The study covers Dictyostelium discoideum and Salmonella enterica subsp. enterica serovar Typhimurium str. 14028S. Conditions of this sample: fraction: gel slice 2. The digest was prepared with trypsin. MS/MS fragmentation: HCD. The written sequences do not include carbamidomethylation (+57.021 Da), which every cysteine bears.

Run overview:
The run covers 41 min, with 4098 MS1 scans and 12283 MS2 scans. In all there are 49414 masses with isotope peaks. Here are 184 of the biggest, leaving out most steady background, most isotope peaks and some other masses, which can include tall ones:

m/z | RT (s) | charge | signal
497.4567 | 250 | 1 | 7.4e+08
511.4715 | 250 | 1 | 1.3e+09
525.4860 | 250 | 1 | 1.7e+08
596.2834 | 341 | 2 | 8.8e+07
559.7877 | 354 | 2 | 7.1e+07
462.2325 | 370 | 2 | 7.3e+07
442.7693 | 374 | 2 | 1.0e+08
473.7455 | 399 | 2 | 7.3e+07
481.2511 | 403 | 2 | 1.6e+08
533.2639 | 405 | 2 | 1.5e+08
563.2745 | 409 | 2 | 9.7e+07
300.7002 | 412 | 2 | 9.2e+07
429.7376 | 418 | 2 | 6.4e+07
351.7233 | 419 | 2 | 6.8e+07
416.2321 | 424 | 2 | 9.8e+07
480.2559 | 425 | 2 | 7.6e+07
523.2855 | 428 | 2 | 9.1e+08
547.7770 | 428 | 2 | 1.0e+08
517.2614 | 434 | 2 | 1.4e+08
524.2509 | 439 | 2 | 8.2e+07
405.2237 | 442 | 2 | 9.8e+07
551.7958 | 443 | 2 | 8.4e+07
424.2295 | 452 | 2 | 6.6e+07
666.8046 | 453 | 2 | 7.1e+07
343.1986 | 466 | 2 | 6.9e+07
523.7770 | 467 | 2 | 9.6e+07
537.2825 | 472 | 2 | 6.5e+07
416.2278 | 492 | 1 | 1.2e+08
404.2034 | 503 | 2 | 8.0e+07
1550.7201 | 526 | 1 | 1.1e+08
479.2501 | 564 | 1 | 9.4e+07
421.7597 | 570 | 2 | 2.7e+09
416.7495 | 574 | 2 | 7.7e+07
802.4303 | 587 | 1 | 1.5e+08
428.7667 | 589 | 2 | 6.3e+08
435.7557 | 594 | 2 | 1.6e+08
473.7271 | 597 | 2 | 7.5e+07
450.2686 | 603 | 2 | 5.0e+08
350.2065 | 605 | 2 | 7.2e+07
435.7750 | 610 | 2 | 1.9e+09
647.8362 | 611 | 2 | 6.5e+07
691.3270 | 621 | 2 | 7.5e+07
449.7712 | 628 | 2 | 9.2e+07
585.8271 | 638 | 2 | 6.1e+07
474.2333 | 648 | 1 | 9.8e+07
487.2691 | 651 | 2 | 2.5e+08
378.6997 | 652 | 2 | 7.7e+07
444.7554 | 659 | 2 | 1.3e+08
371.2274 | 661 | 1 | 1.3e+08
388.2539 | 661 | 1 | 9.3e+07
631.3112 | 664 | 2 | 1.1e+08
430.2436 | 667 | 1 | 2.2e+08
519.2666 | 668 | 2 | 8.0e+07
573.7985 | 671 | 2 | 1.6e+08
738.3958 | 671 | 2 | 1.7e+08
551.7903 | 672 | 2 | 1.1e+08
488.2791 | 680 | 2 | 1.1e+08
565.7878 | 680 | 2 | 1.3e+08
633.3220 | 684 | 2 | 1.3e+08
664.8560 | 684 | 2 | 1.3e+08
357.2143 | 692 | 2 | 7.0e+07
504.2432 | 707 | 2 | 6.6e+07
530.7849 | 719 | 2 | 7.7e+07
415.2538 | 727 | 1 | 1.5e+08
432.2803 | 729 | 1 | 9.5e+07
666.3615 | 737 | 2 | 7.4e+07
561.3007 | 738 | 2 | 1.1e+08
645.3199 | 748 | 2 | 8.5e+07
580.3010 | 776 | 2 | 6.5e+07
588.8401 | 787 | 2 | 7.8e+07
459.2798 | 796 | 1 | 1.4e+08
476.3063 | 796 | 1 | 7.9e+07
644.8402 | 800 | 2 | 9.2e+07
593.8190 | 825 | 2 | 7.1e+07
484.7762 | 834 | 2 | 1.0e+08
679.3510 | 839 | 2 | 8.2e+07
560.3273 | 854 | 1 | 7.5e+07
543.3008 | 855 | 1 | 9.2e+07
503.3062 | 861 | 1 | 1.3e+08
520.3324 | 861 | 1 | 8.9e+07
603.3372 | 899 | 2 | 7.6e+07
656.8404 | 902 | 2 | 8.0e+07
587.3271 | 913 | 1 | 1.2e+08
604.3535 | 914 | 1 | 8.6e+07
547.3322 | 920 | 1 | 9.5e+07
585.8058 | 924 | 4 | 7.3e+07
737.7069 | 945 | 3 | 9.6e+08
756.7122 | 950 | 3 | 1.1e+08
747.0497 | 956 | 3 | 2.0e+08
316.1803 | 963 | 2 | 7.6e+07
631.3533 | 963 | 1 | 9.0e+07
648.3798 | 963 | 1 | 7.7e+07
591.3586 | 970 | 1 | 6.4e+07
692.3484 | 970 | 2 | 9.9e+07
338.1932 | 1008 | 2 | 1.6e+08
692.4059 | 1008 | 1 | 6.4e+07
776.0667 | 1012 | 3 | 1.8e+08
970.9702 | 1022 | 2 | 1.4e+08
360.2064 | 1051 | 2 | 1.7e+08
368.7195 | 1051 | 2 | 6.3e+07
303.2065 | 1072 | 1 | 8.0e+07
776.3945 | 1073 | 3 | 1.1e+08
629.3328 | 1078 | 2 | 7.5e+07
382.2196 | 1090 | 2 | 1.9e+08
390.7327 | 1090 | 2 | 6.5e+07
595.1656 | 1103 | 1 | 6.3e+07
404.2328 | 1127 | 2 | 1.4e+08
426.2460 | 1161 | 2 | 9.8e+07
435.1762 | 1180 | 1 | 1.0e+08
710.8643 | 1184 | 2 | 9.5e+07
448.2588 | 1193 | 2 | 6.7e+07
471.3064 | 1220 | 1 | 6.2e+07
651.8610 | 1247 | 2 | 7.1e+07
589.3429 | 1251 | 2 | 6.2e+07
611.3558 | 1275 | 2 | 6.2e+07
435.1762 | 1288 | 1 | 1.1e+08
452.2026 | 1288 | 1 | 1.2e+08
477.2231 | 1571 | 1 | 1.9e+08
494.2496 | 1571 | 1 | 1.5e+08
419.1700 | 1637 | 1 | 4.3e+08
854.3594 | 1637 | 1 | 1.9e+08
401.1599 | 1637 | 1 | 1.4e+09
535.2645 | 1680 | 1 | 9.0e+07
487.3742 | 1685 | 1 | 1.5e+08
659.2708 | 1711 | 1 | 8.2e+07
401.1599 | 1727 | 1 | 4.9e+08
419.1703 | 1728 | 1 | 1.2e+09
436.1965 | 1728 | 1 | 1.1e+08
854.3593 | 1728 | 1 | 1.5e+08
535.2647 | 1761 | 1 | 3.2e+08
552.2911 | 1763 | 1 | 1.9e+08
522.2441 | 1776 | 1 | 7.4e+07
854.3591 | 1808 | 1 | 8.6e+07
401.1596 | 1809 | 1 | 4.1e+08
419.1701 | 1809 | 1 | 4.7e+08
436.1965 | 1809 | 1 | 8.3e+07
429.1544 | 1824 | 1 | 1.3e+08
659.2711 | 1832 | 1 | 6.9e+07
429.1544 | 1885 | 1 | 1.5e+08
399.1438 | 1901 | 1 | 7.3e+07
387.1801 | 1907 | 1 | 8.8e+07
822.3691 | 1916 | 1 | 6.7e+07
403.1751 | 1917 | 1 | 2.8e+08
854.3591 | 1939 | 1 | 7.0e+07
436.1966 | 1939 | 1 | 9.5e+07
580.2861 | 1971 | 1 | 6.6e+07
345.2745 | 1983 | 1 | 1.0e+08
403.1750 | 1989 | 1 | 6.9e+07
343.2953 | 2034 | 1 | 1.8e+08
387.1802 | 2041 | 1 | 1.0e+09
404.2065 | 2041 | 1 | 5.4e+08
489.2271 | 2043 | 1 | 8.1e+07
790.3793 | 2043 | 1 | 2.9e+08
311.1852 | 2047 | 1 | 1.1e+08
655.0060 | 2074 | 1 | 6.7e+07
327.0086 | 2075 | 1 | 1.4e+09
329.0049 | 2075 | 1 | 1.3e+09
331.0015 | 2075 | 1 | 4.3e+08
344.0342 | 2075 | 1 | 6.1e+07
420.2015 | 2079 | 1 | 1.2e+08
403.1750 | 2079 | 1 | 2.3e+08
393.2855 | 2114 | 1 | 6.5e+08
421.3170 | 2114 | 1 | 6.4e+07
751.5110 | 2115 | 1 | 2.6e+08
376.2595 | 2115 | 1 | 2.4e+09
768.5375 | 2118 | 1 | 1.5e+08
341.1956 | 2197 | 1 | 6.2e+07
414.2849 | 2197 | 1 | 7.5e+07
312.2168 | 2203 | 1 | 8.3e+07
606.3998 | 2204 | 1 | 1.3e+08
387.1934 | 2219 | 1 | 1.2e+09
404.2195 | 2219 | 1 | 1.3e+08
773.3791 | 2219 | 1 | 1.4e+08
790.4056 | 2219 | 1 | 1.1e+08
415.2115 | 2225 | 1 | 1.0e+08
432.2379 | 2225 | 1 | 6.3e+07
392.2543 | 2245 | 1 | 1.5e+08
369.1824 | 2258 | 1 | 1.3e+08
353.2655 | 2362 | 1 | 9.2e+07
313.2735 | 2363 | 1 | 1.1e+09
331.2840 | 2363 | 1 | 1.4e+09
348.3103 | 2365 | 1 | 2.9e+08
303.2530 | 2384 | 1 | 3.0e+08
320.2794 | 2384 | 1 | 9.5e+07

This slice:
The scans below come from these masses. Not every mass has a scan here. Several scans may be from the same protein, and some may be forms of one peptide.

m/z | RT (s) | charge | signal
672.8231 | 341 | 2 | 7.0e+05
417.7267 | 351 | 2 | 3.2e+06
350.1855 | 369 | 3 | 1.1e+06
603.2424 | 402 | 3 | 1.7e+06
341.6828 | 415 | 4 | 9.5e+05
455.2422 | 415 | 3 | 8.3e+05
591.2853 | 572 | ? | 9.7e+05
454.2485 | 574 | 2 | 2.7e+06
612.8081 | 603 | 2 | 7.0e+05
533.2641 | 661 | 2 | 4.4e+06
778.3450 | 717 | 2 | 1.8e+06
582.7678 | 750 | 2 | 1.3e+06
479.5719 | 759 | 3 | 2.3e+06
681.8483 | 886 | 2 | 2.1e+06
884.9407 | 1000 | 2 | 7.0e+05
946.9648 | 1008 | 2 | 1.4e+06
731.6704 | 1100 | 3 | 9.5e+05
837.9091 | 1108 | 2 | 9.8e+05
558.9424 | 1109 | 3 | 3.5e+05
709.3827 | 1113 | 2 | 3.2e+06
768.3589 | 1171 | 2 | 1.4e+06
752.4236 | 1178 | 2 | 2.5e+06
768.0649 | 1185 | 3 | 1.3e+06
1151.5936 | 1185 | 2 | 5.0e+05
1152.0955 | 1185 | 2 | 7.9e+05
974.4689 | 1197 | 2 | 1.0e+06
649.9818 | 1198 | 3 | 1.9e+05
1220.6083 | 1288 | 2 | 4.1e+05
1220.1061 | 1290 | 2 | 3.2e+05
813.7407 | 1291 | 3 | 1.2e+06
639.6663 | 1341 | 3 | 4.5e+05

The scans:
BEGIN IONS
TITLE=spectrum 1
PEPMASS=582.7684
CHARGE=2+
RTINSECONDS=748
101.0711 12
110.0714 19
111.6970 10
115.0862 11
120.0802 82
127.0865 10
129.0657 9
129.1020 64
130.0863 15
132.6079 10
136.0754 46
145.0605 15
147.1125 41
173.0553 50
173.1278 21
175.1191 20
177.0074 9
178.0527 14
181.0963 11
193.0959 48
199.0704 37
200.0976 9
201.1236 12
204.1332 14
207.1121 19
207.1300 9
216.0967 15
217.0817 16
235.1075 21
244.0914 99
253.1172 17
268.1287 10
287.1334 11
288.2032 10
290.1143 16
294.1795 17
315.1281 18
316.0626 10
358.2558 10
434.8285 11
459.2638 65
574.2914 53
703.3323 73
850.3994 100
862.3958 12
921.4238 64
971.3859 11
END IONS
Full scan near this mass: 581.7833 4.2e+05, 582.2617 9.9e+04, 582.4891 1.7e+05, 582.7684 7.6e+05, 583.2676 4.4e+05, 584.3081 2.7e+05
Assigned peaks: 101.0711 = internal GA-CO, 120.0802 = imm(F), 129.0657 = internal GA, 145.0605 = a2, 173.0553 = b2, 175.1191 = y1, 216.0967 = a3, 244.0914 = b3, 287.1334 = a4, 315.1281 = b4, 459.2638 = y4, 574.2914 = y5, 703.3323 = y6, 850.3994 = y7
Peptide matches:
  N(deam)GAAFEDLGNR - confident, 98%

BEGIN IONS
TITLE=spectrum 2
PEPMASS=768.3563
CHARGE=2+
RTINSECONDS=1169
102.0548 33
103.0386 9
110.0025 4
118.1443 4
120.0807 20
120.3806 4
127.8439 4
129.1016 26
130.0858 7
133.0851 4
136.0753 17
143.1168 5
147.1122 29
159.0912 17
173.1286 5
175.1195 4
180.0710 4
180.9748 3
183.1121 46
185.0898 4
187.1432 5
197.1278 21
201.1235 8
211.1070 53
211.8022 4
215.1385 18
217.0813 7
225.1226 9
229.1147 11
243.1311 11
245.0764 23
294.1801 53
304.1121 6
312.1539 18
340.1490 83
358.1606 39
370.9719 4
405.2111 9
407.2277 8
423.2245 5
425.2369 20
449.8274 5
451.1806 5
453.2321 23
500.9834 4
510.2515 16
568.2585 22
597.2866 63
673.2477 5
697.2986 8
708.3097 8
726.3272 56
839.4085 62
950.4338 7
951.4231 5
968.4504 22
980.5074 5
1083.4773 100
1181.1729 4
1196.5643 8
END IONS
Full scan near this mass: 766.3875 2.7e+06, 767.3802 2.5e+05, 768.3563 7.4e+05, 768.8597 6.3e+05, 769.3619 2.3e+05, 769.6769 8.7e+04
Assigned peaks: 102.0548 = imm(E), 120.0807 = imm(F), 129.1016 = y1-H2O, 130.0858 = y1-NH3, 147.1122 = y1, 183.1121 = a2, 211.1070 = b2, 215.1385 = internal EI-CO, 217.0813 = internal ES, 225.1226 = internal EI-H2O, 243.1311 = internal EI, 245.0764 = internal DE, 294.1801 = y2, 304.1121 = internal ESS, 312.1539 = a3, 340.1490 = b3, 358.1606 = internal EID, 405.2111 = y3-H2O, 423.2245 = y3, 425.2369 = a4, 451.1806 = internal SSEF, 453.2321 = b4, 510.2515 = y4, 568.2585 = b5, 597.2866 = y5, 697.2986 = b6, 708.3097 = y6-H2O, 726.3272 = y6, 839.4085 = y7, 950.4338 = y8-H2O, 951.4231 = y8-NH3, 968.4504 = y8, 1083.4773 = y9, 1196.5643 = y10
Peptide matches:
  (pyro)-QVEIDELESSEFK - confident, 99%

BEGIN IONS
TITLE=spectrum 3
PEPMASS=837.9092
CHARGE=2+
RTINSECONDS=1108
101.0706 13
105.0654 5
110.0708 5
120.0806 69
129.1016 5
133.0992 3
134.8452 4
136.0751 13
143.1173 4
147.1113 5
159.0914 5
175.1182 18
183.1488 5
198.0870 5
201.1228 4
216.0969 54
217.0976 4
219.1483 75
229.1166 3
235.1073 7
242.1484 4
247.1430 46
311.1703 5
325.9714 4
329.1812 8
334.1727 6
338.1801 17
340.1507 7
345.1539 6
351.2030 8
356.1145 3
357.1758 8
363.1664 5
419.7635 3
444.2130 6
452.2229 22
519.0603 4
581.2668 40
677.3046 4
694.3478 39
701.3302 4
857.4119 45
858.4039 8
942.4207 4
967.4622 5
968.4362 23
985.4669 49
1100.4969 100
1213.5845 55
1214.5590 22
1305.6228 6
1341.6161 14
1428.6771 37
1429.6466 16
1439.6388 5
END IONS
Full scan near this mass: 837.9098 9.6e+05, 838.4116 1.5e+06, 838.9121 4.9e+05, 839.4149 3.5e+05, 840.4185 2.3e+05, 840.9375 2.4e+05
Assigned peaks: 101.0706 = imm(Q), 120.0806 = imm(F), 136.0751 = imm(Y), 175.1182 = y1, 198.0870 = internal SQ-H2O, 201.1228 = internal LD-CO, 216.0969 = internal SQ, 217.0976 = internal FS-H2O, 219.1483 = a2, 229.1166 = internal LD, 235.1073 = internal FS, 242.1484 = internal QL, 247.1430 = b2, 311.1703 = internal SQL-H2O, 329.1812 = internal SQL, 334.1727 = b3, 338.1801 = y2, 345.1539 = internal FSQ-H2O, 357.1758 = internal QLD, 363.1664 = internal FSQ, 452.2229 = y3, 581.2668 = y4, 694.3478 = y5, 857.4119 = y6, 967.4622 = y7-H2O, 968.4362 = y7-NH3, 985.4669 = y7, 1100.4969 = y8, 1213.5845 = y9, 1428.6771 = y11
Peptide matches:
  VFSQLDQYLENYR - confident, 99%

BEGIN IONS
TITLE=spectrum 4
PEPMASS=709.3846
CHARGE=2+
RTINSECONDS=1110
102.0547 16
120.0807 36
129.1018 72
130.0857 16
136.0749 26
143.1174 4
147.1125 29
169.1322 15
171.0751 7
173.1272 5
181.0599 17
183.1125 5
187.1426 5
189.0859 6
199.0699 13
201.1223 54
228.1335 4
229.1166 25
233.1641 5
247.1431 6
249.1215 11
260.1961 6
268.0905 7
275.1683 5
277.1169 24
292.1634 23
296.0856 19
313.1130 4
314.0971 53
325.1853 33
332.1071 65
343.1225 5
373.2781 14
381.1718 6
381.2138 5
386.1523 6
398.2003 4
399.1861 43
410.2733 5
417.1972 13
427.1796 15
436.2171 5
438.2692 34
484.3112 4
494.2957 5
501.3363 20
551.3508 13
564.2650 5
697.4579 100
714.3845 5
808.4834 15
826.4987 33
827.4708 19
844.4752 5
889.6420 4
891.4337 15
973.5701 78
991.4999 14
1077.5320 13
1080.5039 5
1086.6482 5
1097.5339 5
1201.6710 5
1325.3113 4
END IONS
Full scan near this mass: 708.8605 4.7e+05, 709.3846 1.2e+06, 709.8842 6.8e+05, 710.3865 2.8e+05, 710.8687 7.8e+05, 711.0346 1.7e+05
Assigned peaks: 102.0547 = a1, 120.0807 = imm(F), 129.1018 = y1-H2O, 130.0857 = y1-NH3, 147.1125 = y1, 189.0859 = a2, 199.0699 = b2-H2O, 201.1223 = internal DI-CO, 228.1335 = internal VQ, 229.1166 = internal DI, 249.1215 = internal FE-CO, 260.1961 = y2, 277.1169 = internal FE, 314.0971 = b3-H2O, 325.1853 = internal PVQ, 332.1071 = b3, 373.2781 = y3, 427.1796 = b4-H2O, 438.2692 = internal PVQL, 484.3112 = y4-NH3, 501.3363 = y4, 551.3508 = internal PVQLI, 697.4579 = y6, 808.4834 = y7-H2O, 826.4987 = y7, 973.5701 = y8, 1086.6482 = y9, 1201.6710 = y10
Peptide matches:
  ESDIFEPVQLIK - confident, 99%

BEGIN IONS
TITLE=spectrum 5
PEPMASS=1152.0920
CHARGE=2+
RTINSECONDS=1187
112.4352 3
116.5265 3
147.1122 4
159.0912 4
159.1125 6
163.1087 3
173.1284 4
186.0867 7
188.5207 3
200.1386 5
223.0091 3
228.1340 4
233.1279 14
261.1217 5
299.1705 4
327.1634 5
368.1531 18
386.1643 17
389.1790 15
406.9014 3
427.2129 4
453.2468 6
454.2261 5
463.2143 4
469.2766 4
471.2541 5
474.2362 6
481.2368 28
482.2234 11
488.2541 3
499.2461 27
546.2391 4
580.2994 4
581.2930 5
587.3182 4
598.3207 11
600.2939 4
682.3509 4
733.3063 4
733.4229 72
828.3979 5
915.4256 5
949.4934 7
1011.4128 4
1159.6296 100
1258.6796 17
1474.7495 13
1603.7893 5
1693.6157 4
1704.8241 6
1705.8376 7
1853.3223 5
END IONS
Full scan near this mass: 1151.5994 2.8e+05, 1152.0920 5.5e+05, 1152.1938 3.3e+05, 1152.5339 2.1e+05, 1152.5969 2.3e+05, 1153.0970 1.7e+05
Assigned peaks: 147.1122 = y1, 186.0867 = internal AN, 200.1386 = internal NI-CO, 228.1340 = internal NI, 299.1705 = internal ANI, 327.1634 = internal PTQ, 368.1531 = b4-H2O, 386.1643 = b4, 427.2129 = internal PITD, 471.2541 = a5, 481.2368 = b5-H2O, 482.2234 = b5-NH3, 499.2461 = b5, 580.2994 = b6-H2O, 581.2930 = b6-NH3, 587.3182 = internal PTQFI, 598.3207 = b6, 682.3509 = b7-NH3, 733.4229 = y6, 828.3979 = b8, 915.4256 = b9, 949.4934 = y8, 1159.6296 = y10, 1258.6796 = y11, 1474.7495 = y13, 1603.7893 = y14, 1704.8241 = y15, 1705.8376 = y15 iso1
Peptide matches:
  EAANIVTESEVPITDPTQFIK via the M+1 peak - confident, 99%

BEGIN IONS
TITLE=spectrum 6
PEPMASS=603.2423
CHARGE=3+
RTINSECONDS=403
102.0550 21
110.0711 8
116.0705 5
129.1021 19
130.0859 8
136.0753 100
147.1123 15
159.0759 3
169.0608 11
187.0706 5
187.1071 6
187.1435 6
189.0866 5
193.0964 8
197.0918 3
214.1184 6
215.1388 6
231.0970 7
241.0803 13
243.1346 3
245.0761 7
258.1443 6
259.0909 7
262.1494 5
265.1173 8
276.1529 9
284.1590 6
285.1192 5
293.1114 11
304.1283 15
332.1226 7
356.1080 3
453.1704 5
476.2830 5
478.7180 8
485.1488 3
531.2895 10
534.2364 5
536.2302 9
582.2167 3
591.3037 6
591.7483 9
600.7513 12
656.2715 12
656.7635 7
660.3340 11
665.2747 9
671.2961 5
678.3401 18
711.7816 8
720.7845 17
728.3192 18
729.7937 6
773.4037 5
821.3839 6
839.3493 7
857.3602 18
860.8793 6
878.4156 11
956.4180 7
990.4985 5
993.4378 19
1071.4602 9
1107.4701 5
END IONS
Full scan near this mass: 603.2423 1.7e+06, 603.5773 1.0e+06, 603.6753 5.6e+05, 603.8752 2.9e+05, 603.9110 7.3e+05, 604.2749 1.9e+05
Assigned peaks: 102.0550 = a1, 110.0711 = imm(H), 129.1021 = y1-H2O, 130.0859 = y1-NH3, 136.0753 = imm(Y), 147.1123 = y1, 159.0759 = a2, 169.0608 = b2-H2O, 187.0706 = b2, 231.0970 = internal EE-CO, 241.0803 = internal EE-H2O, 245.0761 = internal ED, 258.1443 = y2-H2O, 259.0909 = internal EE, 265.1173 = internal YE-CO, 276.1529 = y2, 293.1114 = internal YE, 332.1226 = b3-H2O, 453.1704 = internal EGHE, 478.7180 = y8^2+, 534.2364 = y4, 536.2302 = y9^2+, 591.7483 = y10-H2O^2+, 600.7513 = y10^2+, 656.2715 = y11-H2O^2+, 656.7635 = y11-NH3^2+, 665.2747 = y11^2+, 671.2961 = y5, 720.7845 = y12-H2O^2+, 728.3192 = y6, 729.7937 = y12^2+, 839.3493 = y7-H2O, 857.3602 = y7, 1071.4602 = y9
Peptide matches:
  EGYEEEDVEGHEEEK - confident, 99%

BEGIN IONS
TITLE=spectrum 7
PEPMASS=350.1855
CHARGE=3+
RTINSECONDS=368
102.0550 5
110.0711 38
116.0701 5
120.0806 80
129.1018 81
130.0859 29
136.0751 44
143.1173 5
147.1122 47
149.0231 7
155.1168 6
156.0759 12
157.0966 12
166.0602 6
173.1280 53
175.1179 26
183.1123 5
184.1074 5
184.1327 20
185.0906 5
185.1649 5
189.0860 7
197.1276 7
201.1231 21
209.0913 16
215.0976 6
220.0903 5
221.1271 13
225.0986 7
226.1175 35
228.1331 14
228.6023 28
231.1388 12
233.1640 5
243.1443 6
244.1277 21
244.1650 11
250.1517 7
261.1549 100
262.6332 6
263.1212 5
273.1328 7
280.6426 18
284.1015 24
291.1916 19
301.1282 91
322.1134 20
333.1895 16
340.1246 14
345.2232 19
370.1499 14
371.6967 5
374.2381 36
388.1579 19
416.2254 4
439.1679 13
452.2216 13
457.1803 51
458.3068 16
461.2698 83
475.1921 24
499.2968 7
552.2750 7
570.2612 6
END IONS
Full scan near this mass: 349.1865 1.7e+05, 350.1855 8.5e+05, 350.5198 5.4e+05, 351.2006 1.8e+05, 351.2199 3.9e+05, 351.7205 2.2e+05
Assigned peaks: 110.0711 = imm(H), 129.1018 = y1-H2O, 130.0859 = y1-NH3, 136.0751 = imm(Y), 147.1122 = y1, 173.1280 = internal SL-CO, 183.1123 = internal SL-H2O, 201.1231 = internal SL, 225.0986 = internal HS, 228.1331 = internal LN, 231.1388 = y4^2+, 243.1443 = y2-H2O, 244.1277 = y2-NH3, 261.1549 = y2, 273.1328 = a2, 301.1282 = b2, 370.1499 = b3-H2O, 374.2381 = y3, 388.1579 = b3, 457.1803 = b4-H2O, 461.2698 = y4, 475.1921 = b4, 570.2612 = b5-H2O
Peptide matches:
  YHSSLSLNK - confident, 99%

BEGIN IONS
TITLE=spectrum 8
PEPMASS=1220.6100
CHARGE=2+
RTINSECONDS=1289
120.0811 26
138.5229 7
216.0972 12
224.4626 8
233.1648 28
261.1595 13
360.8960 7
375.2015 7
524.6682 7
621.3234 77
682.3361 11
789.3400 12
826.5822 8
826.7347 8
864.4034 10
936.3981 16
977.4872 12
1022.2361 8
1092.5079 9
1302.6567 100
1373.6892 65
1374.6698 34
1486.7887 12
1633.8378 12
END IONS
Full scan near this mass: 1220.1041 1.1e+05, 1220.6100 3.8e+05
Assigned peaks: 120.0811 = imm(F), 216.0972 = internal NT, 233.1648 = a2, 261.1595 = b2, 375.2015 = b3, 621.3234 = y5, 682.3361 = internal PLDINE, 789.3400 = b7-NH3, 864.4034 = y7, 936.3981 = b8-NH3, 977.4872 = y8, 1092.5079 = y9, 1302.6567 = y11, 1373.6892 = y12, 1486.7887 = y13, 1633.8378 = y14
Peptide matches:
  FLNTNDTFIAPLDINEPTFEK via the M+1 peak - fairly confident, 95%

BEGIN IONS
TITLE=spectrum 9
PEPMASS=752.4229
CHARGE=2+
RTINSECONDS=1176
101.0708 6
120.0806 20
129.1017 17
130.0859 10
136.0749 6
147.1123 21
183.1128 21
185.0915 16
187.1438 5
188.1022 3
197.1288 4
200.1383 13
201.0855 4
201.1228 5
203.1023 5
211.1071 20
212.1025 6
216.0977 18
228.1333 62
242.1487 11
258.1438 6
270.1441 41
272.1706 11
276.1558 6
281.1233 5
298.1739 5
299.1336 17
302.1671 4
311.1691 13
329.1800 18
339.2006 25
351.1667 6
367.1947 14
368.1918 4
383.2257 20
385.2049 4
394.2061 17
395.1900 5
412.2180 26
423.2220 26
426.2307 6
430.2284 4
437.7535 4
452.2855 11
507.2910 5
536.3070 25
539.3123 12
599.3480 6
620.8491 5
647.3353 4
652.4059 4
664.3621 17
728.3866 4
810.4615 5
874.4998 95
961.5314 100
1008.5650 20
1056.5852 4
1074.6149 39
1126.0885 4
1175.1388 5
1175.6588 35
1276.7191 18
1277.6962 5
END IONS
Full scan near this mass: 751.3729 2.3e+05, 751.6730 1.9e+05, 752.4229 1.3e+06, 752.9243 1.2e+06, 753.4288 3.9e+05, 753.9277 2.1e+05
Assigned peaks: 101.0708 = imm(Q), 120.0806 = imm(F), 129.1017 = y1-H2O, 130.0859 = y1-NH3, 147.1123 = y1, 183.1128 = internal LS-H2O, 185.0915 = internal SP, 188.1022 = internal NT-CO, 200.1383 = a2, 201.1228 = internal LS, 203.1023 = internal TT, 211.1071 = b2-NH3, 216.0977 = internal NT, 228.1333 = b2, 242.1487 = internal LQ, 258.1438 = y2-H2O, 276.1558 = y2, 298.1739 = internal LSP, 302.1671 = internal TLS, 311.1691 = b3-H2O, 329.1800 = b3, 339.2006 = internal PLQ, 412.2180 = b4-H2O, 423.2220 = y3, 426.2307 = internal SPLQ, 430.2284 = b4, 437.7535 = y7^2+, 452.2855 = internal PLQL, 536.3070 = y4, 647.3353 = y5-NH3, 664.3621 = y5, 874.4998 = y7, 961.5314 = y8, 1074.6149 = y9, 1175.6588 = y10, 1276.7191 = y11
Peptide matches:
  LNTTLSPLQLFEK - confident, 99%

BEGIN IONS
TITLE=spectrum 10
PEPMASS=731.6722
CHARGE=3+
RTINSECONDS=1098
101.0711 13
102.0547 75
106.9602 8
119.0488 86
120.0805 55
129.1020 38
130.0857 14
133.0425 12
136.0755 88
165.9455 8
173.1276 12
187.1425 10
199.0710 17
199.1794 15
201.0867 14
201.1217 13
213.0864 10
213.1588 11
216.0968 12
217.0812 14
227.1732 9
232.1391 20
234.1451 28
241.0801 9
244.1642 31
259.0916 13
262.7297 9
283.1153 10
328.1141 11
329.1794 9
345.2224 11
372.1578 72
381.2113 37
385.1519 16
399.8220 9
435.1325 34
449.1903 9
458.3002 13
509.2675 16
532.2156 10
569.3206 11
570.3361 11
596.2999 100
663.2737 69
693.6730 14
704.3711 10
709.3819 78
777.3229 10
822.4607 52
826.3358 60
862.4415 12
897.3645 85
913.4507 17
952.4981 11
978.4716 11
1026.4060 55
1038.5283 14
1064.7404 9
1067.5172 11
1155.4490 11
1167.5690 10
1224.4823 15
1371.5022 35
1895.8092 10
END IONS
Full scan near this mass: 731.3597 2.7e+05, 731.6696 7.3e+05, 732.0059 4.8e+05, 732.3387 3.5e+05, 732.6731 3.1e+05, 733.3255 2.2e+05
Assigned peaks: 101.0711 = imm(Q), 102.0547 = imm(E), 120.0805 = imm(F), 129.1020 = y1-H2O, 130.0857 = y1-NH3, 136.0755 = imm(Y), 173.1276 = internal LS-CO, 199.0710 = internal ES-H2O, 199.1794 = internal IL-CO, 201.0867 = internal AE, 201.1217 = internal LS, 216.0968 = internal SQ, 217.0812 = internal ES, 227.1732 = internal IL, 234.1451 = y2, 241.0801 = internal EE-H2O, 259.0916 = internal EE, 329.1794 = internal LSQ, 381.2113 = y3, 449.1903 = b7^2+, 509.2675 = y4, 596.2999 = y5, 663.2737 = b5, 709.3819 = y6, 822.4607 = y7, 826.3358 = b6, 897.3645 = b7, 1026.4060 = b8, 1038.5283 = y9, 1155.4490 = b9, 1167.5690 = y10, 1224.4823 = b10-H2O, 1371.5022 = b11
Peptide matches:
  RFDEDYAEESEILSQFSK - confident, 99%

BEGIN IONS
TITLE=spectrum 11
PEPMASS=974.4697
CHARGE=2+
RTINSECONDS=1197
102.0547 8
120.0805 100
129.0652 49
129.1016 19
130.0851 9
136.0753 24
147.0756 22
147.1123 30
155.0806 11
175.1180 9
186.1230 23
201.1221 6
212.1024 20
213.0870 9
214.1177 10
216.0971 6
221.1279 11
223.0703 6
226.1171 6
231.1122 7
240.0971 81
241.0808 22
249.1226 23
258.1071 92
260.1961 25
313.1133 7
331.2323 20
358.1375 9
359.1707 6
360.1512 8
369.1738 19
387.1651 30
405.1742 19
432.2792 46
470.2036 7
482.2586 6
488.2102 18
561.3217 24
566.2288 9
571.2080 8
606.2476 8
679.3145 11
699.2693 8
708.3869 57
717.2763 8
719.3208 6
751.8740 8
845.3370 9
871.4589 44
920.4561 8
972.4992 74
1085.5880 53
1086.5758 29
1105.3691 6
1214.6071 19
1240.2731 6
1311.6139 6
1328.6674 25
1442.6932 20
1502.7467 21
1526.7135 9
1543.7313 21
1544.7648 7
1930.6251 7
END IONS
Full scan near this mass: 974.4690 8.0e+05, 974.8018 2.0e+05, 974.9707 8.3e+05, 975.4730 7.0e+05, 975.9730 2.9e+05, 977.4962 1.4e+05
Assigned peaks: 102.0547 = a1, 120.0805 = imm(F), 129.1016 = y1-H2O, 130.0851 = y1-NH3, 136.0753 = imm(Y), 147.1123 = y1, 216.0971 = internal TN, 221.1279 = internal FT-CO, 231.1122 = internal FT-H2O, 240.0971 = b2-H2O, 241.0808 = b2-NH3, 249.1226 = internal FT, 258.1071 = b2, 260.1961 = y2, 331.2323 = y3, 387.1651 = b3-H2O, 405.1742 = b3, 432.2792 = y4, 488.2102 = b4-H2O, 561.3217 = y5, 708.3869 = y6, 717.2763 = b6-NH3, 845.3370 = b7-H2O, 871.4589 = y7, 972.4992 = y8, 1085.5880 = y9, 1328.6674 = y11
Peptide matches:
  EQFTNNELTYFETALK - confident, 99%

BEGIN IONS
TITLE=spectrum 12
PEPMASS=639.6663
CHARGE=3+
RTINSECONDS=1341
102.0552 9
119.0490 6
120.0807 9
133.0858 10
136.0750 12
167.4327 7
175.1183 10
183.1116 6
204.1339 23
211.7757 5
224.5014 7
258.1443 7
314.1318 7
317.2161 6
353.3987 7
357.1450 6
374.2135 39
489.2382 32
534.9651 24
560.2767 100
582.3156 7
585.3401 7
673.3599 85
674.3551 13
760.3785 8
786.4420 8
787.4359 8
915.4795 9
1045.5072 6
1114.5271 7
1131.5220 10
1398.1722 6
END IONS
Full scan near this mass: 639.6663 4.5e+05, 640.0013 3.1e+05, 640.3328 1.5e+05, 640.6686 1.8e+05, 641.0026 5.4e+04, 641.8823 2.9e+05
Assigned peaks: 102.0552 = imm(E), 136.0750 = imm(Y), 204.1339 = y2, 314.1318 = b3, 317.2161 = y3, 673.3599 = y6, 760.3785 = b7, 786.4420 = y7, 915.4795 = y8
Peptide matches:
  SPELIGYLEELNQNIGK - fairly confident, 90%

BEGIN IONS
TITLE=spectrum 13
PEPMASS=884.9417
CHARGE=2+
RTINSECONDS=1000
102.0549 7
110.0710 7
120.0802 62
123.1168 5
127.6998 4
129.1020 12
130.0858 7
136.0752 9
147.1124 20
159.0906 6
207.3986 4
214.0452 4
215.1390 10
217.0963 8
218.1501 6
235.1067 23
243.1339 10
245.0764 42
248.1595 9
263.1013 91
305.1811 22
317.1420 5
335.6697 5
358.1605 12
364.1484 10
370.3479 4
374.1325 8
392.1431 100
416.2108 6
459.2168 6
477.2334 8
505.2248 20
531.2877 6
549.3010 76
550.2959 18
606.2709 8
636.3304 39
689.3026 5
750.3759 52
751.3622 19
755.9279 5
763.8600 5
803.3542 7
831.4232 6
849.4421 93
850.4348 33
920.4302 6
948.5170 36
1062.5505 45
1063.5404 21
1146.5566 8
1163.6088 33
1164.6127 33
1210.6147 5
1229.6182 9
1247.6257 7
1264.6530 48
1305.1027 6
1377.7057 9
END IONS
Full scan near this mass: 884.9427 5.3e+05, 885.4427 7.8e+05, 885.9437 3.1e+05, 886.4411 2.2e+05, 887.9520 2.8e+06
Assigned peaks: 102.0549 = imm(E), 120.0802 = imm(F), 129.1020 = y1-H2O, 130.0858 = y1-NH3, 147.1124 = y1, 215.1390 = internal LT, 218.1501 = y2, 235.1067 = a2, 243.1339 = internal EL, 245.0764 = internal DE, 263.1013 = b2, 305.1811 = y3, 317.1420 = internal TTN, 358.1605 = internal DEL, 364.1484 = a3, 374.1325 = b3-H2O, 392.1431 = b3, 416.2108 = internal TTNV, 477.2334 = a4, 505.2248 = b4, 531.2877 = y5-H2O, 549.3010 = y5, 606.2709 = b5, 636.3304 = y6, 689.3026 = b6-H2O, 750.3759 = y7, 803.3542 = b7-H2O, 831.4232 = y8-H2O, 849.4421 = y8, 920.4302 = b8, 948.5170 = y9, 1062.5505 = y10, 1163.6088 = y11, 1164.6127 = y11 iso1, 1247.6257 = y12-NH3, 1264.6530 = y12
Peptide matches:
  FDELTTNVVNSPFSAK - confident, 99%

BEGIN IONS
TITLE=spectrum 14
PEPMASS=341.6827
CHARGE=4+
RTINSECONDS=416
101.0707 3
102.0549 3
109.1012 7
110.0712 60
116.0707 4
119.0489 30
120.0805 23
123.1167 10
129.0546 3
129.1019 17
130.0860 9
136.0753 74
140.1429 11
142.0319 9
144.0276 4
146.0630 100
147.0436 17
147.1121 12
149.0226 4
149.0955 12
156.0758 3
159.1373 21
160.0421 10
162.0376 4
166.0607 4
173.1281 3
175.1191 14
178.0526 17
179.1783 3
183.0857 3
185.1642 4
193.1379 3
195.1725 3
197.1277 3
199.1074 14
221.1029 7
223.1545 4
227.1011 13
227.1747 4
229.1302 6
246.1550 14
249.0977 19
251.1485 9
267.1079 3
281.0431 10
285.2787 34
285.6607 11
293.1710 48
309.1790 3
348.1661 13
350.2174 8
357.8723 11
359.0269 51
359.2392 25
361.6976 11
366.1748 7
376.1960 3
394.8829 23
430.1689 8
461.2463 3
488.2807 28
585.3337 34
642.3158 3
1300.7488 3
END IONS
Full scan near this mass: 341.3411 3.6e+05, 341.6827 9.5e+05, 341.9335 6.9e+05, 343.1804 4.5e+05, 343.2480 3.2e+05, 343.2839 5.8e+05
Assigned peaks: 102.0549 = imm(E), 110.0712 = imm(H), 136.0753 = imm(Y), 175.1191 = y1, 229.1302 = y2-NH3, 246.1550 = y2, 293.1710 = y5^2+, 348.1661 = internal EHV-H2O, 350.2174 = internal HVL, 357.8723 = y9^3+, 359.2392 = y3, 361.6976 = y6^2+, 366.1748 = internal EHV, 430.1689 = b3, 488.2807 = y4, 585.3337 = y5, 642.3158 = b5
Peptide matches:
  YEHVLHPEIAR - confident, 99%

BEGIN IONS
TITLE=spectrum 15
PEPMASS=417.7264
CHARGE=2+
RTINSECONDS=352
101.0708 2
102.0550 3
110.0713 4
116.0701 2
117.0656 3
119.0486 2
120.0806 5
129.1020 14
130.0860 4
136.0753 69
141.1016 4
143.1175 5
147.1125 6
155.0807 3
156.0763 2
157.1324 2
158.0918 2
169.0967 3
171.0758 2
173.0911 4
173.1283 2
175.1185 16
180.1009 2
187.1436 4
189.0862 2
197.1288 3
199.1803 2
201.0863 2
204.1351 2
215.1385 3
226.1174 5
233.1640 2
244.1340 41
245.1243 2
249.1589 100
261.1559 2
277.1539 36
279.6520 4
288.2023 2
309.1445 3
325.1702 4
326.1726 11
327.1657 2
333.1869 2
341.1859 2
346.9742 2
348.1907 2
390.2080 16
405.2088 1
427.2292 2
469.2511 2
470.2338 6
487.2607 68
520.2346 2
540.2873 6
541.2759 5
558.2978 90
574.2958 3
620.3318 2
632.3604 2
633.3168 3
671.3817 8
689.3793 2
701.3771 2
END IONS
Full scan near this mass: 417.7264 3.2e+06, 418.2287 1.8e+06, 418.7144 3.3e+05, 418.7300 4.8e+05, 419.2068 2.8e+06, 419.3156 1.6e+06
Assigned peaks: 136.0753 = imm(Y), 141.1016 = internal AP-CO, 155.0807 = internal PG, 158.0918 = y1-NH3, 169.0967 = internal AP, 175.1185 = y1, 226.1174 = internal APG, 244.1340 = y5^2+, 245.1243 = y2-NH3, 249.1589 = a2, 277.1539 = b2, 279.6520 = y6^2+, 333.1869 = y3, 348.1907 = b3, 390.2080 = y4, 427.2292 = b4-H2O, 469.2511 = y5-H2O, 470.2338 = y5-NH3, 487.2607 = y5, 540.2873 = y6-H2O, 541.2759 = y6-NH3, 558.2978 = y6, 671.3817 = y7
Peptide matches:
  YIAPGASR - confident, 99%

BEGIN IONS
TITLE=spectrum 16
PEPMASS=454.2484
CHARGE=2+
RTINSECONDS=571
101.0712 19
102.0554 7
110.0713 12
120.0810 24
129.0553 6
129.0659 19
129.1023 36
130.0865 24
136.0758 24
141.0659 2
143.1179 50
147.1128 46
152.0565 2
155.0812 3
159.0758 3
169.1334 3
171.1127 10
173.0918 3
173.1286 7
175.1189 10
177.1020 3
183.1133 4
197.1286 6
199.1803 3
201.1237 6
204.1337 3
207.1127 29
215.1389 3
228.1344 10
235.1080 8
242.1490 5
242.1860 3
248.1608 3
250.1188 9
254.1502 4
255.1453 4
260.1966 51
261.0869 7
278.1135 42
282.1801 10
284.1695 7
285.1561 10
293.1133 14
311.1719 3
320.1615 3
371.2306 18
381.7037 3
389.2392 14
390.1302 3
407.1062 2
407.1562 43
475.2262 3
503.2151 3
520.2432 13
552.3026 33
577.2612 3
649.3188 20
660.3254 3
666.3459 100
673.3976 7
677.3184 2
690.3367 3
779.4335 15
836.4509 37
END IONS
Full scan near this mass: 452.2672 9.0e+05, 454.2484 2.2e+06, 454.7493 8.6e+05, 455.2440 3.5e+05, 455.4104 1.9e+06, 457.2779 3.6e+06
Assigned peaks: 101.0712 = a2, 102.0554 = imm(E), 129.0659 = b2, 129.1023 = y1-H2O, 130.0865 = y1-NH3, 136.0758 = imm(Y), 143.1179 = internal GI-CO, 147.1128 = y1, 171.1127 = internal GI, 228.1344 = internal IN, 242.1490 = b3, 242.1860 = y2-H2O, 250.1188 = internal NY-CO, 260.1966 = y2, 278.1135 = internal NY, 285.1561 = internal GIN, 293.1133 = internal YE, 371.2306 = y3-H2O, 381.7037 = y6-NH3^2+, 389.2392 = y3, 407.1562 = internal NYE, 520.2432 = internal INYE, 552.3026 = y4, 649.3188 = y5-NH3, 666.3459 = y5, 779.4335 = y6, 836.4509 = y7
Peptide matches:
  AGINYEIK - confident, 99%

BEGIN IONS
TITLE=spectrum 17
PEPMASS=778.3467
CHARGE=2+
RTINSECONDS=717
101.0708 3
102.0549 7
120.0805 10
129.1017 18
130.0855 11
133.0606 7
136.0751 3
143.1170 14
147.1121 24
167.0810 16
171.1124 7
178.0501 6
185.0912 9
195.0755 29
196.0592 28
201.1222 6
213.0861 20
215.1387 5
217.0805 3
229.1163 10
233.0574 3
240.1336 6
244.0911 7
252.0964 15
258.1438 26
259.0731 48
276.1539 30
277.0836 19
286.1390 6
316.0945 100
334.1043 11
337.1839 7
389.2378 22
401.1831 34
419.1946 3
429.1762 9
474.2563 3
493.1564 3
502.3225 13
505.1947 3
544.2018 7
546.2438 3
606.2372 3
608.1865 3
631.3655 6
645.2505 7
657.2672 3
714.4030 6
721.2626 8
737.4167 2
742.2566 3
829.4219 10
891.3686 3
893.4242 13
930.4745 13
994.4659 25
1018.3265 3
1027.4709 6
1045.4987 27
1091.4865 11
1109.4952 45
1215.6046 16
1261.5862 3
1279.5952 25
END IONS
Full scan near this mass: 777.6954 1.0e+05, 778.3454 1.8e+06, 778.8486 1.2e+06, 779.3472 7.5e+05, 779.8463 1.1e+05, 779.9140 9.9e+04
Assigned peaks: 102.0549 = a1, 129.1017 = y1-H2O, 130.0855 = y1-NH3, 143.1170 = internal GL-CO, 147.1121 = y1, 171.1124 = internal GL, 201.1222 = internal LD-CO, 213.0861 = b2-CH4SO, 217.0805 = internal DT, 229.1163 = internal LD, 258.1438 = y2-H2O, 259.0731 = b2-H2O, 276.1539 = y2, 277.0836 = b2, 286.1390 = internal GLD, 316.0945 = b3-H2O, 334.1043 = b3, 389.2378 = y3, 429.1762 = b4-H2O, 493.1564 = internal TDM(ox)E, 502.3225 = y4, 505.1947 = internal DM(ox)EL, 544.2018 = b5-H2O, 546.2438 = y9-H2O^2+, 631.3655 = y5, 645.2505 = b6-H2O, 714.4030 = y6-CH4SO, 829.4219 = y7-CH4SO, 893.4242 = y7, 930.4745 = y8-CH4SO, 994.4659 = y8, 1045.4987 = y9-CH4SO, 1091.4865 = y9-H2O, 1109.4952 = y9, 1215.6046 = y11-CH4SO, 1261.5862 = y11-H2O, 1279.5952 = y11
Peptide matches:
  EM(ox)GLDTDM(ox)ELIEK - confident, 99%

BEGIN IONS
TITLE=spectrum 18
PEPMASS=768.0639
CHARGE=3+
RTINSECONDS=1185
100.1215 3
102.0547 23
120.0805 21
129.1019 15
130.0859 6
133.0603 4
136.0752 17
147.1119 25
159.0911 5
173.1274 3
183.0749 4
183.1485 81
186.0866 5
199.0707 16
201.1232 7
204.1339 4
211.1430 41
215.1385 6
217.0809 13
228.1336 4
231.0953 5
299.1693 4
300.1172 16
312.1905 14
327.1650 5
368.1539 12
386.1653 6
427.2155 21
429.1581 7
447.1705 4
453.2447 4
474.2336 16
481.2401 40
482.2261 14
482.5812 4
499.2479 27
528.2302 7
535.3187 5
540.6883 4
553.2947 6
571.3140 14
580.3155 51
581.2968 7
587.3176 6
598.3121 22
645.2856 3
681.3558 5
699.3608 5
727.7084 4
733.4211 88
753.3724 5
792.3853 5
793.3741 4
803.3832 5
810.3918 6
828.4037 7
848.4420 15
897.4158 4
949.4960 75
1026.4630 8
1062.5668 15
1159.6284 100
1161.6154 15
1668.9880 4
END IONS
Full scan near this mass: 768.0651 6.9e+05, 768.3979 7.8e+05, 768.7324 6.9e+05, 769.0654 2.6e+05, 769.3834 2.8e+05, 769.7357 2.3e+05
Assigned peaks: 102.0547 = a1, 120.0805 = imm(F), 129.1019 = y1-H2O, 130.0859 = y1-NH3, 147.1119 = y1, 173.1274 = internal VT-CO, 183.0749 = b2-H2O, 183.1485 = internal PI-CO, 186.0866 = internal AN, 199.0707 = internal ES-H2O, 201.1232 = internal VT, 204.1339 = y3^2+, 211.1430 = internal PI, 215.1385 = internal IT, 217.0809 = internal ES, 228.1336 = internal NI, 231.0953 = internal TE, 299.1693 = internal ANI, 312.1905 = internal PIT, 327.1650 = internal PTQ, 368.1539 = b4-H2O, 386.1653 = b4, 427.2155 = internal PITD, 447.1705 = internal TESE, 474.2336 = internal PTQF, 481.2401 = b5-H2O, 482.2261 = b5-NH3, 499.2479 = b5, 535.3187 = y4, 571.3140 = y10-H2O^2+, 580.3155 = y10^2+, 581.2968 = b6-NH3, 587.3176 = internal PTQFI, 598.3121 = b6, 681.3558 = b7-H2O, 699.3608 = b7, 733.4211 = y6, 810.3918 = b8-H2O, 828.4037 = b8, 848.4420 = y7, 897.4158 = b9-H2O, 949.4960 = y8, 1026.4630 = b10-H2O, 1062.5668 = y9, 1159.6284 = y10
Peptide matches:
  EAANIVTESEVPITDPTQFIK - confident, 99%

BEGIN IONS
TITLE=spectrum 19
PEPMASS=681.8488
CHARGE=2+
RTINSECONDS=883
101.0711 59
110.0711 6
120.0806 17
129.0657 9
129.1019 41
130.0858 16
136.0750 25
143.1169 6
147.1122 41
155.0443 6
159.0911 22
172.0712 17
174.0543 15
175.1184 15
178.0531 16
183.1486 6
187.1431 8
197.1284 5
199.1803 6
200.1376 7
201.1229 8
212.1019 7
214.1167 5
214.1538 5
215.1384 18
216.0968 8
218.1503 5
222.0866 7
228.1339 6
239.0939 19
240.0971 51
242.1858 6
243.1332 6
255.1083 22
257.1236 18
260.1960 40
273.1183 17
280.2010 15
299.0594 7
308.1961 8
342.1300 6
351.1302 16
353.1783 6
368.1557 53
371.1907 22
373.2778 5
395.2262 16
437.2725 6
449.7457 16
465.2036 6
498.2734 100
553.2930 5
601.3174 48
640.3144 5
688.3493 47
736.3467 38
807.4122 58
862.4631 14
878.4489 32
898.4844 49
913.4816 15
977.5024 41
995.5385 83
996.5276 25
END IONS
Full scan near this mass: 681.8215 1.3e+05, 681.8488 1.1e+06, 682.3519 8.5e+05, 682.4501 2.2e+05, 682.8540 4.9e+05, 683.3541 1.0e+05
Assigned peaks: 101.0711 = imm(Q), 129.1019 = y1-H2O, 130.0858 = y1-NH3, 147.1122 = y1, 201.1229 = internal LS, 212.1019 = a2, 222.0866 = b2-H2O, 240.0971 = b2, 242.1858 = y2-H2O, 257.1236 = internal QQ, 260.1960 = y2, 308.1961 = internal PPL, 342.1300 = internal PED, 351.1302 = b3-NH3, 368.1557 = b3, 395.2262 = internal PPLS, 449.7457 = y8^2+, 465.2036 = b4, 498.2734 = y9^2+, 553.2930 = y10-H2O^2+, 601.3174 = y5, 688.3493 = y6, 898.4844 = y8, 995.5385 = y9
Peptide matches:
  (pyro)-QQQPPLSPEDLK - confident, 99%

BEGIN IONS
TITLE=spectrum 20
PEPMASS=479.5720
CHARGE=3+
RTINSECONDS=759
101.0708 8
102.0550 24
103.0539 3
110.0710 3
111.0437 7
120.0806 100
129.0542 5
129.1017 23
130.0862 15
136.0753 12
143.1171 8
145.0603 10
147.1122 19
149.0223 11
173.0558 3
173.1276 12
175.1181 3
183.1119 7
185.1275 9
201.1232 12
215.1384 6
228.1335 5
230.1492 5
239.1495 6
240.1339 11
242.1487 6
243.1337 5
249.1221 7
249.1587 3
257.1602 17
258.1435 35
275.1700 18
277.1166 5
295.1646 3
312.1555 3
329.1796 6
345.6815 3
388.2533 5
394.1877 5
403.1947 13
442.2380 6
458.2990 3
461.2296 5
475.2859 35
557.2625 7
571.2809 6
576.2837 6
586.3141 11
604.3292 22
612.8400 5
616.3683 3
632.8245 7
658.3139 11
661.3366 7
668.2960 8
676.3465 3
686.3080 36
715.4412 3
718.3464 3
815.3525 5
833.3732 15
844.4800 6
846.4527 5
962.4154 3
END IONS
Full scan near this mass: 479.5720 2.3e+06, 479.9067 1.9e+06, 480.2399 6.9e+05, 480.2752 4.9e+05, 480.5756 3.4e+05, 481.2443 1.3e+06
Assigned peaks: 101.0708 = imm(Q), 102.0550 = imm(E), 120.0806 = imm(F), 129.1017 = y1-H2O, 130.0862 = y1-NH3, 145.0603 = a2, 147.1122 = y1, 173.0558 = b2, 173.1276 = internal SI-CO, 183.1119 = internal SI-H2O, 201.1232 = internal SI, 242.1487 = internal IQ, 249.1221 = internal EF-CO, 257.1602 = y2-H2O, 258.1435 = a3, 275.1700 = y2, 277.1166 = internal EF, 329.1796 = internal SIQ, 388.2533 = y3, 442.2380 = b4, 475.2859 = y4, 557.2625 = b5, 576.2837 = y9^2+, 586.3141 = y5-H2O, 604.3292 = y5, 632.8245 = y10^2+, 658.3139 = a6, 661.3366 = y11^2+, 668.2960 = b6-H2O, 686.3080 = b6, 833.3732 = b7, 962.4154 = b8
Peptide matches:
  DGLRDEFESIQK - confident, 99%

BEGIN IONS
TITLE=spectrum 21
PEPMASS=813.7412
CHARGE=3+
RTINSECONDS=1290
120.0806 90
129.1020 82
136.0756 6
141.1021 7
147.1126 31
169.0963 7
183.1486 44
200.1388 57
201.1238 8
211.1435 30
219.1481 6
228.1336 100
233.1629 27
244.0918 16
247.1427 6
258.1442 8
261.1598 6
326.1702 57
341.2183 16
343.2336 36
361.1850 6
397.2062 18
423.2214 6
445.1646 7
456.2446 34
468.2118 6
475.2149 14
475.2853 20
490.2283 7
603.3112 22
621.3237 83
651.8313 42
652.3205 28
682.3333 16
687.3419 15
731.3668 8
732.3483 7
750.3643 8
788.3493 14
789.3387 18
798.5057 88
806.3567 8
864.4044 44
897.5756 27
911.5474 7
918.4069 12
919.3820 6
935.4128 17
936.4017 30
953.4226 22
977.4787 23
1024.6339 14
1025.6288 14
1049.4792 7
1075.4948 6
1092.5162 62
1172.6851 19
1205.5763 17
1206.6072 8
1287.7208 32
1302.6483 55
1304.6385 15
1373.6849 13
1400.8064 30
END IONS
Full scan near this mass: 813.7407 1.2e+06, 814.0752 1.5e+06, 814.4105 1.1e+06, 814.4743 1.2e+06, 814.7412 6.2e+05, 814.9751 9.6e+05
Assigned peaks: 120.0806 = imm(F), 129.1020 = y1-H2O, 141.1021 = internal AP-CO, 147.1126 = y1, 169.0963 = internal AP, 183.1486 = internal PL-CO, 200.1388 = internal LN-CO, 211.1435 = internal PL, 228.1336 = internal LN, 233.1629 = a2, 244.0918 = internal NE, 258.1442 = y2-H2O, 261.1598 = b2, 326.1702 = internal PLD, 397.2062 = internal APLD, 423.2214 = y3, 445.1646 = internal NTND, 456.2446 = internal LDIN, 475.2149 = internal EPTF, 603.3112 = y10^2+, 621.3237 = y5, 651.8313 = y11^2+, 682.3333 = internal PLDINE, 687.3419 = y12^2+, 732.3483 = y6-H2O, 750.3643 = y6, 788.3493 = b7-H2O, 789.3387 = b7-NH3, 806.3567 = b7, 864.4044 = y7, 935.4128 = b8-H2O, 936.4017 = b8-NH3, 953.4226 = b8, 977.4787 = y8, 1049.4792 = b9-NH3, 1075.4948 = y9-NH3, 1092.5162 = y9, 1205.5763 = y10, 1302.6483 = y11, 1373.6849 = y12
Peptide matches:
  FLNTNDTFIAPLDINEPTFEK - confident, 99%

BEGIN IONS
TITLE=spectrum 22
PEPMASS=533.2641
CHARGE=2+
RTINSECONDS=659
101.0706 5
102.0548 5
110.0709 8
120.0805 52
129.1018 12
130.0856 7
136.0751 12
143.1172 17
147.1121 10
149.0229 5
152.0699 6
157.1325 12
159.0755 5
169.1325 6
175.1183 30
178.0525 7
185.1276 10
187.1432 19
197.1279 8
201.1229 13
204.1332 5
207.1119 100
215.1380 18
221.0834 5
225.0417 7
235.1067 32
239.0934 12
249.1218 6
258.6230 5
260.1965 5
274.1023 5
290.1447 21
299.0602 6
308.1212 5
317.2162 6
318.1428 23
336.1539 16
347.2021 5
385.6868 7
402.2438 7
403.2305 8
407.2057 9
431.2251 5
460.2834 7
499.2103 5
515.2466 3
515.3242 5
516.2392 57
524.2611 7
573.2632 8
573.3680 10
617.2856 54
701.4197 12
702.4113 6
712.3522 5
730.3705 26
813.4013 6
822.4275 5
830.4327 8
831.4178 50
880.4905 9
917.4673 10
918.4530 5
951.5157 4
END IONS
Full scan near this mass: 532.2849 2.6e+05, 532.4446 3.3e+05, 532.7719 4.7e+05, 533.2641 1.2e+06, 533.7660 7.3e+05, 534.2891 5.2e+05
Assigned peaks: 102.0548 = imm(E), 120.0805 = imm(F), 175.1183 = y1, 187.1432 = internal TL-CO, 197.1279 = internal TL-H2O, 207.1119 = a2, 215.1380 = internal TL, 235.1067 = b2, 249.1218 = internal FT, 258.6230 = y4^2+, 290.1447 = y2, 318.1428 = b3-H2O, 336.1539 = b3, 407.2057 = y7-H2O^2+, 431.2251 = b4-H2O, 499.2103 = y4-NH3, 516.2392 = y4, 524.2611 = prec-H2O^2+, 617.2856 = y5, 730.3705 = y6, 813.4013 = y7-H2O, 831.4178 = y7
Peptide matches:
  SFTLTPEDR - confident, 99%

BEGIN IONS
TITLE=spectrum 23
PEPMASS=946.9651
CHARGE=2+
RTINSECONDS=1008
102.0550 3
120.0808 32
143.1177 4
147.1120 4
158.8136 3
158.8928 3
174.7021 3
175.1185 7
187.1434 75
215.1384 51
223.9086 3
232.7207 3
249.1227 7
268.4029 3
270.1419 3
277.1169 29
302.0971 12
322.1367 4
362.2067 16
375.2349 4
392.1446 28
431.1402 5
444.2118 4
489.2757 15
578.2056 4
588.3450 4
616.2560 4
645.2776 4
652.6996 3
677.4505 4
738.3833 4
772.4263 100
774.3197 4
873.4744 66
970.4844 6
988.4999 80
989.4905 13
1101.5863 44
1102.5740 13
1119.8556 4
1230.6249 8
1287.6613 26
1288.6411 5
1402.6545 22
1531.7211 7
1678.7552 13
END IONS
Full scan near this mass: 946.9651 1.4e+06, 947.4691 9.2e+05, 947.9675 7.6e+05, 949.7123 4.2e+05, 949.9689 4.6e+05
Assigned peaks: 102.0550 = imm(E), 120.0808 = imm(F), 175.1185 = y1, 187.1434 = a2, 215.1384 = b2, 249.1227 = internal FE-CO, 277.1169 = internal FE, 302.0971 = internal EDG, 362.2067 = b3, 375.2349 = y3, 392.1446 = internal FED, 431.1402 = internal EDGE, 489.2757 = y4, 588.3450 = y5, 645.2776 = b6-H2O, 772.4263 = y7, 774.3197 = b7-H2O, 873.4744 = y8, 970.4844 = y9-H2O, 988.4999 = y9, 1101.5863 = y10, 1230.6249 = y11, 1287.6613 = y12, 1531.7211 = y14
Peptide matches:
  TIFEDGELDTPSVNSIR - confident, 99%

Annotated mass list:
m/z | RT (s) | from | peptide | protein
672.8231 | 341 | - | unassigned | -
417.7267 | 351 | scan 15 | YIAPGASR | S5 DRBM domain-containing protein (Q54CA5)
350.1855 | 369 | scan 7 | YHSSLSLNK | S5 DRBM domain-containing protein (Q54CA5)
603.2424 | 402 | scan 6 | EGYEEEDVEGHEEEK | S5 DRBM domain-containing protein (Q54CA5)
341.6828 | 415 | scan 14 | YEHVLHPEIAR | S5 DRBM domain-containing protein (Q54CA5)
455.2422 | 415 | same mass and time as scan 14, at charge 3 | YEHVLHPEIAR | S5 DRBM domain-containing protein (Q54CA5)
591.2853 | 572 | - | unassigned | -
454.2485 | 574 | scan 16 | AGINYEIK | S5 DRBM domain-containing protein (Q54CA5)
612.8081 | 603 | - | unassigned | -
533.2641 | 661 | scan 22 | SFTLTPEDR | S5 DRBM domain-containing protein (Q54CA5)
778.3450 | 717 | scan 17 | EM(ox)GLDTDM(ox)ELIEK | S5 DRBM domain-containing protein (Q54CA5)
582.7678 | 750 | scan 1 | N(deam)GAAFEDLGNR | S5 DRBM domain-containing protein (Q54CA5)
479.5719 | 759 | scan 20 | DGLRDEFESIQK | S5 DRBM domain-containing protein (Q54CA5)
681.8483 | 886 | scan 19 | (pyro)-QQQPPLSPEDLK | S5 DRBM domain-containing protein (Q54CA5)
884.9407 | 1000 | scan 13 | FDELTTNVVNSPFSAK | S5 DRBM domain-containing protein (Q54CA5)
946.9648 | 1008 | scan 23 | TIFEDGELDTPSVNSIR | S5 DRBM domain-containing protein (Q54CA5)
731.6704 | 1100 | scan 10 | RFDEDYAEESEILSQFSK | S5 DRBM domain-containing protein (Q54CA5)
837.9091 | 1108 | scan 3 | VFSQLDQYLENYR | S5 DRBM domain-containing protein (Q54CA5)
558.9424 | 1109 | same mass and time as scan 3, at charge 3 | VFSQLDQYLENYR | S5 DRBM domain-containing protein (Q54CA5)
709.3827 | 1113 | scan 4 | ESDIFEPVQLIK | S5 DRBM domain-containing protein (Q54CA5)
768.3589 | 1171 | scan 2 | (pyro)-QVEIDELESSEFK | S5 DRBM domain-containing protein (Q54CA5)
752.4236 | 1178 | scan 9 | LNTTLSPLQLFEK | S5 DRBM domain-containing protein (Q54CA5)
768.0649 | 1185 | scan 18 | EAANIVTESEVPITDPTQFIK | S5 DRBM domain-containing protein (Q54CA5)
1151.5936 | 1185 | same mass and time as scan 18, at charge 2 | EAANIVTESEVPITDPTQFIK | S5 DRBM domain-containing protein (Q54CA5)
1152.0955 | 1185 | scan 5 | EAANIVTESEVPITDPTQFIK via the M+1 peak | S5 DRBM domain-containing protein (Q54CA5)
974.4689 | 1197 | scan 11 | EQFTNNELTYFETALK | S5 DRBM domain-containing protein (Q54CA5)
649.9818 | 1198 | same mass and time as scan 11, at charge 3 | EQFTNNELTYFETALK | S5 DRBM domain-containing protein (Q54CA5)
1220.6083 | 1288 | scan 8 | FLNTNDTFIAPLDINEPTFEK via the M+1 peak | S5 DRBM domain-containing protein (Q54CA5)
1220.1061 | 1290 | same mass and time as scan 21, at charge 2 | FLNTNDTFIAPLDINEPTFEK | S5 DRBM domain-containing protein (Q54CA5)
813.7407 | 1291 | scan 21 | FLNTNDTFIAPLDINEPTFEK | S5 DRBM domain-containing protein (Q54CA5)
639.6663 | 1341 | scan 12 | SPELIGYLEELNQNIGK | S5 DRBM domain-containing protein (Q54CA5)

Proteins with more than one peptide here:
- Scans 1, 2, 3, 4, 5, 6, 7, 8, 9, 10, 11, 12, 13, 14, 15, 16, 17, 18, 19, 20, 21, 22 and 23: 21 peptides of S5 DRBM domain-containing protein (DDB_G0293090, Q54CA5). These scans cover residues 206-216, 235-263, 343-350, 355-363, 519-539, 563-575, 635-651, 698-724, 778-819, 853-873, 972-986, 998-1015, 1066-1086, 1156-1164, 1211-1222 and 1226-1237 of its 2007 residues.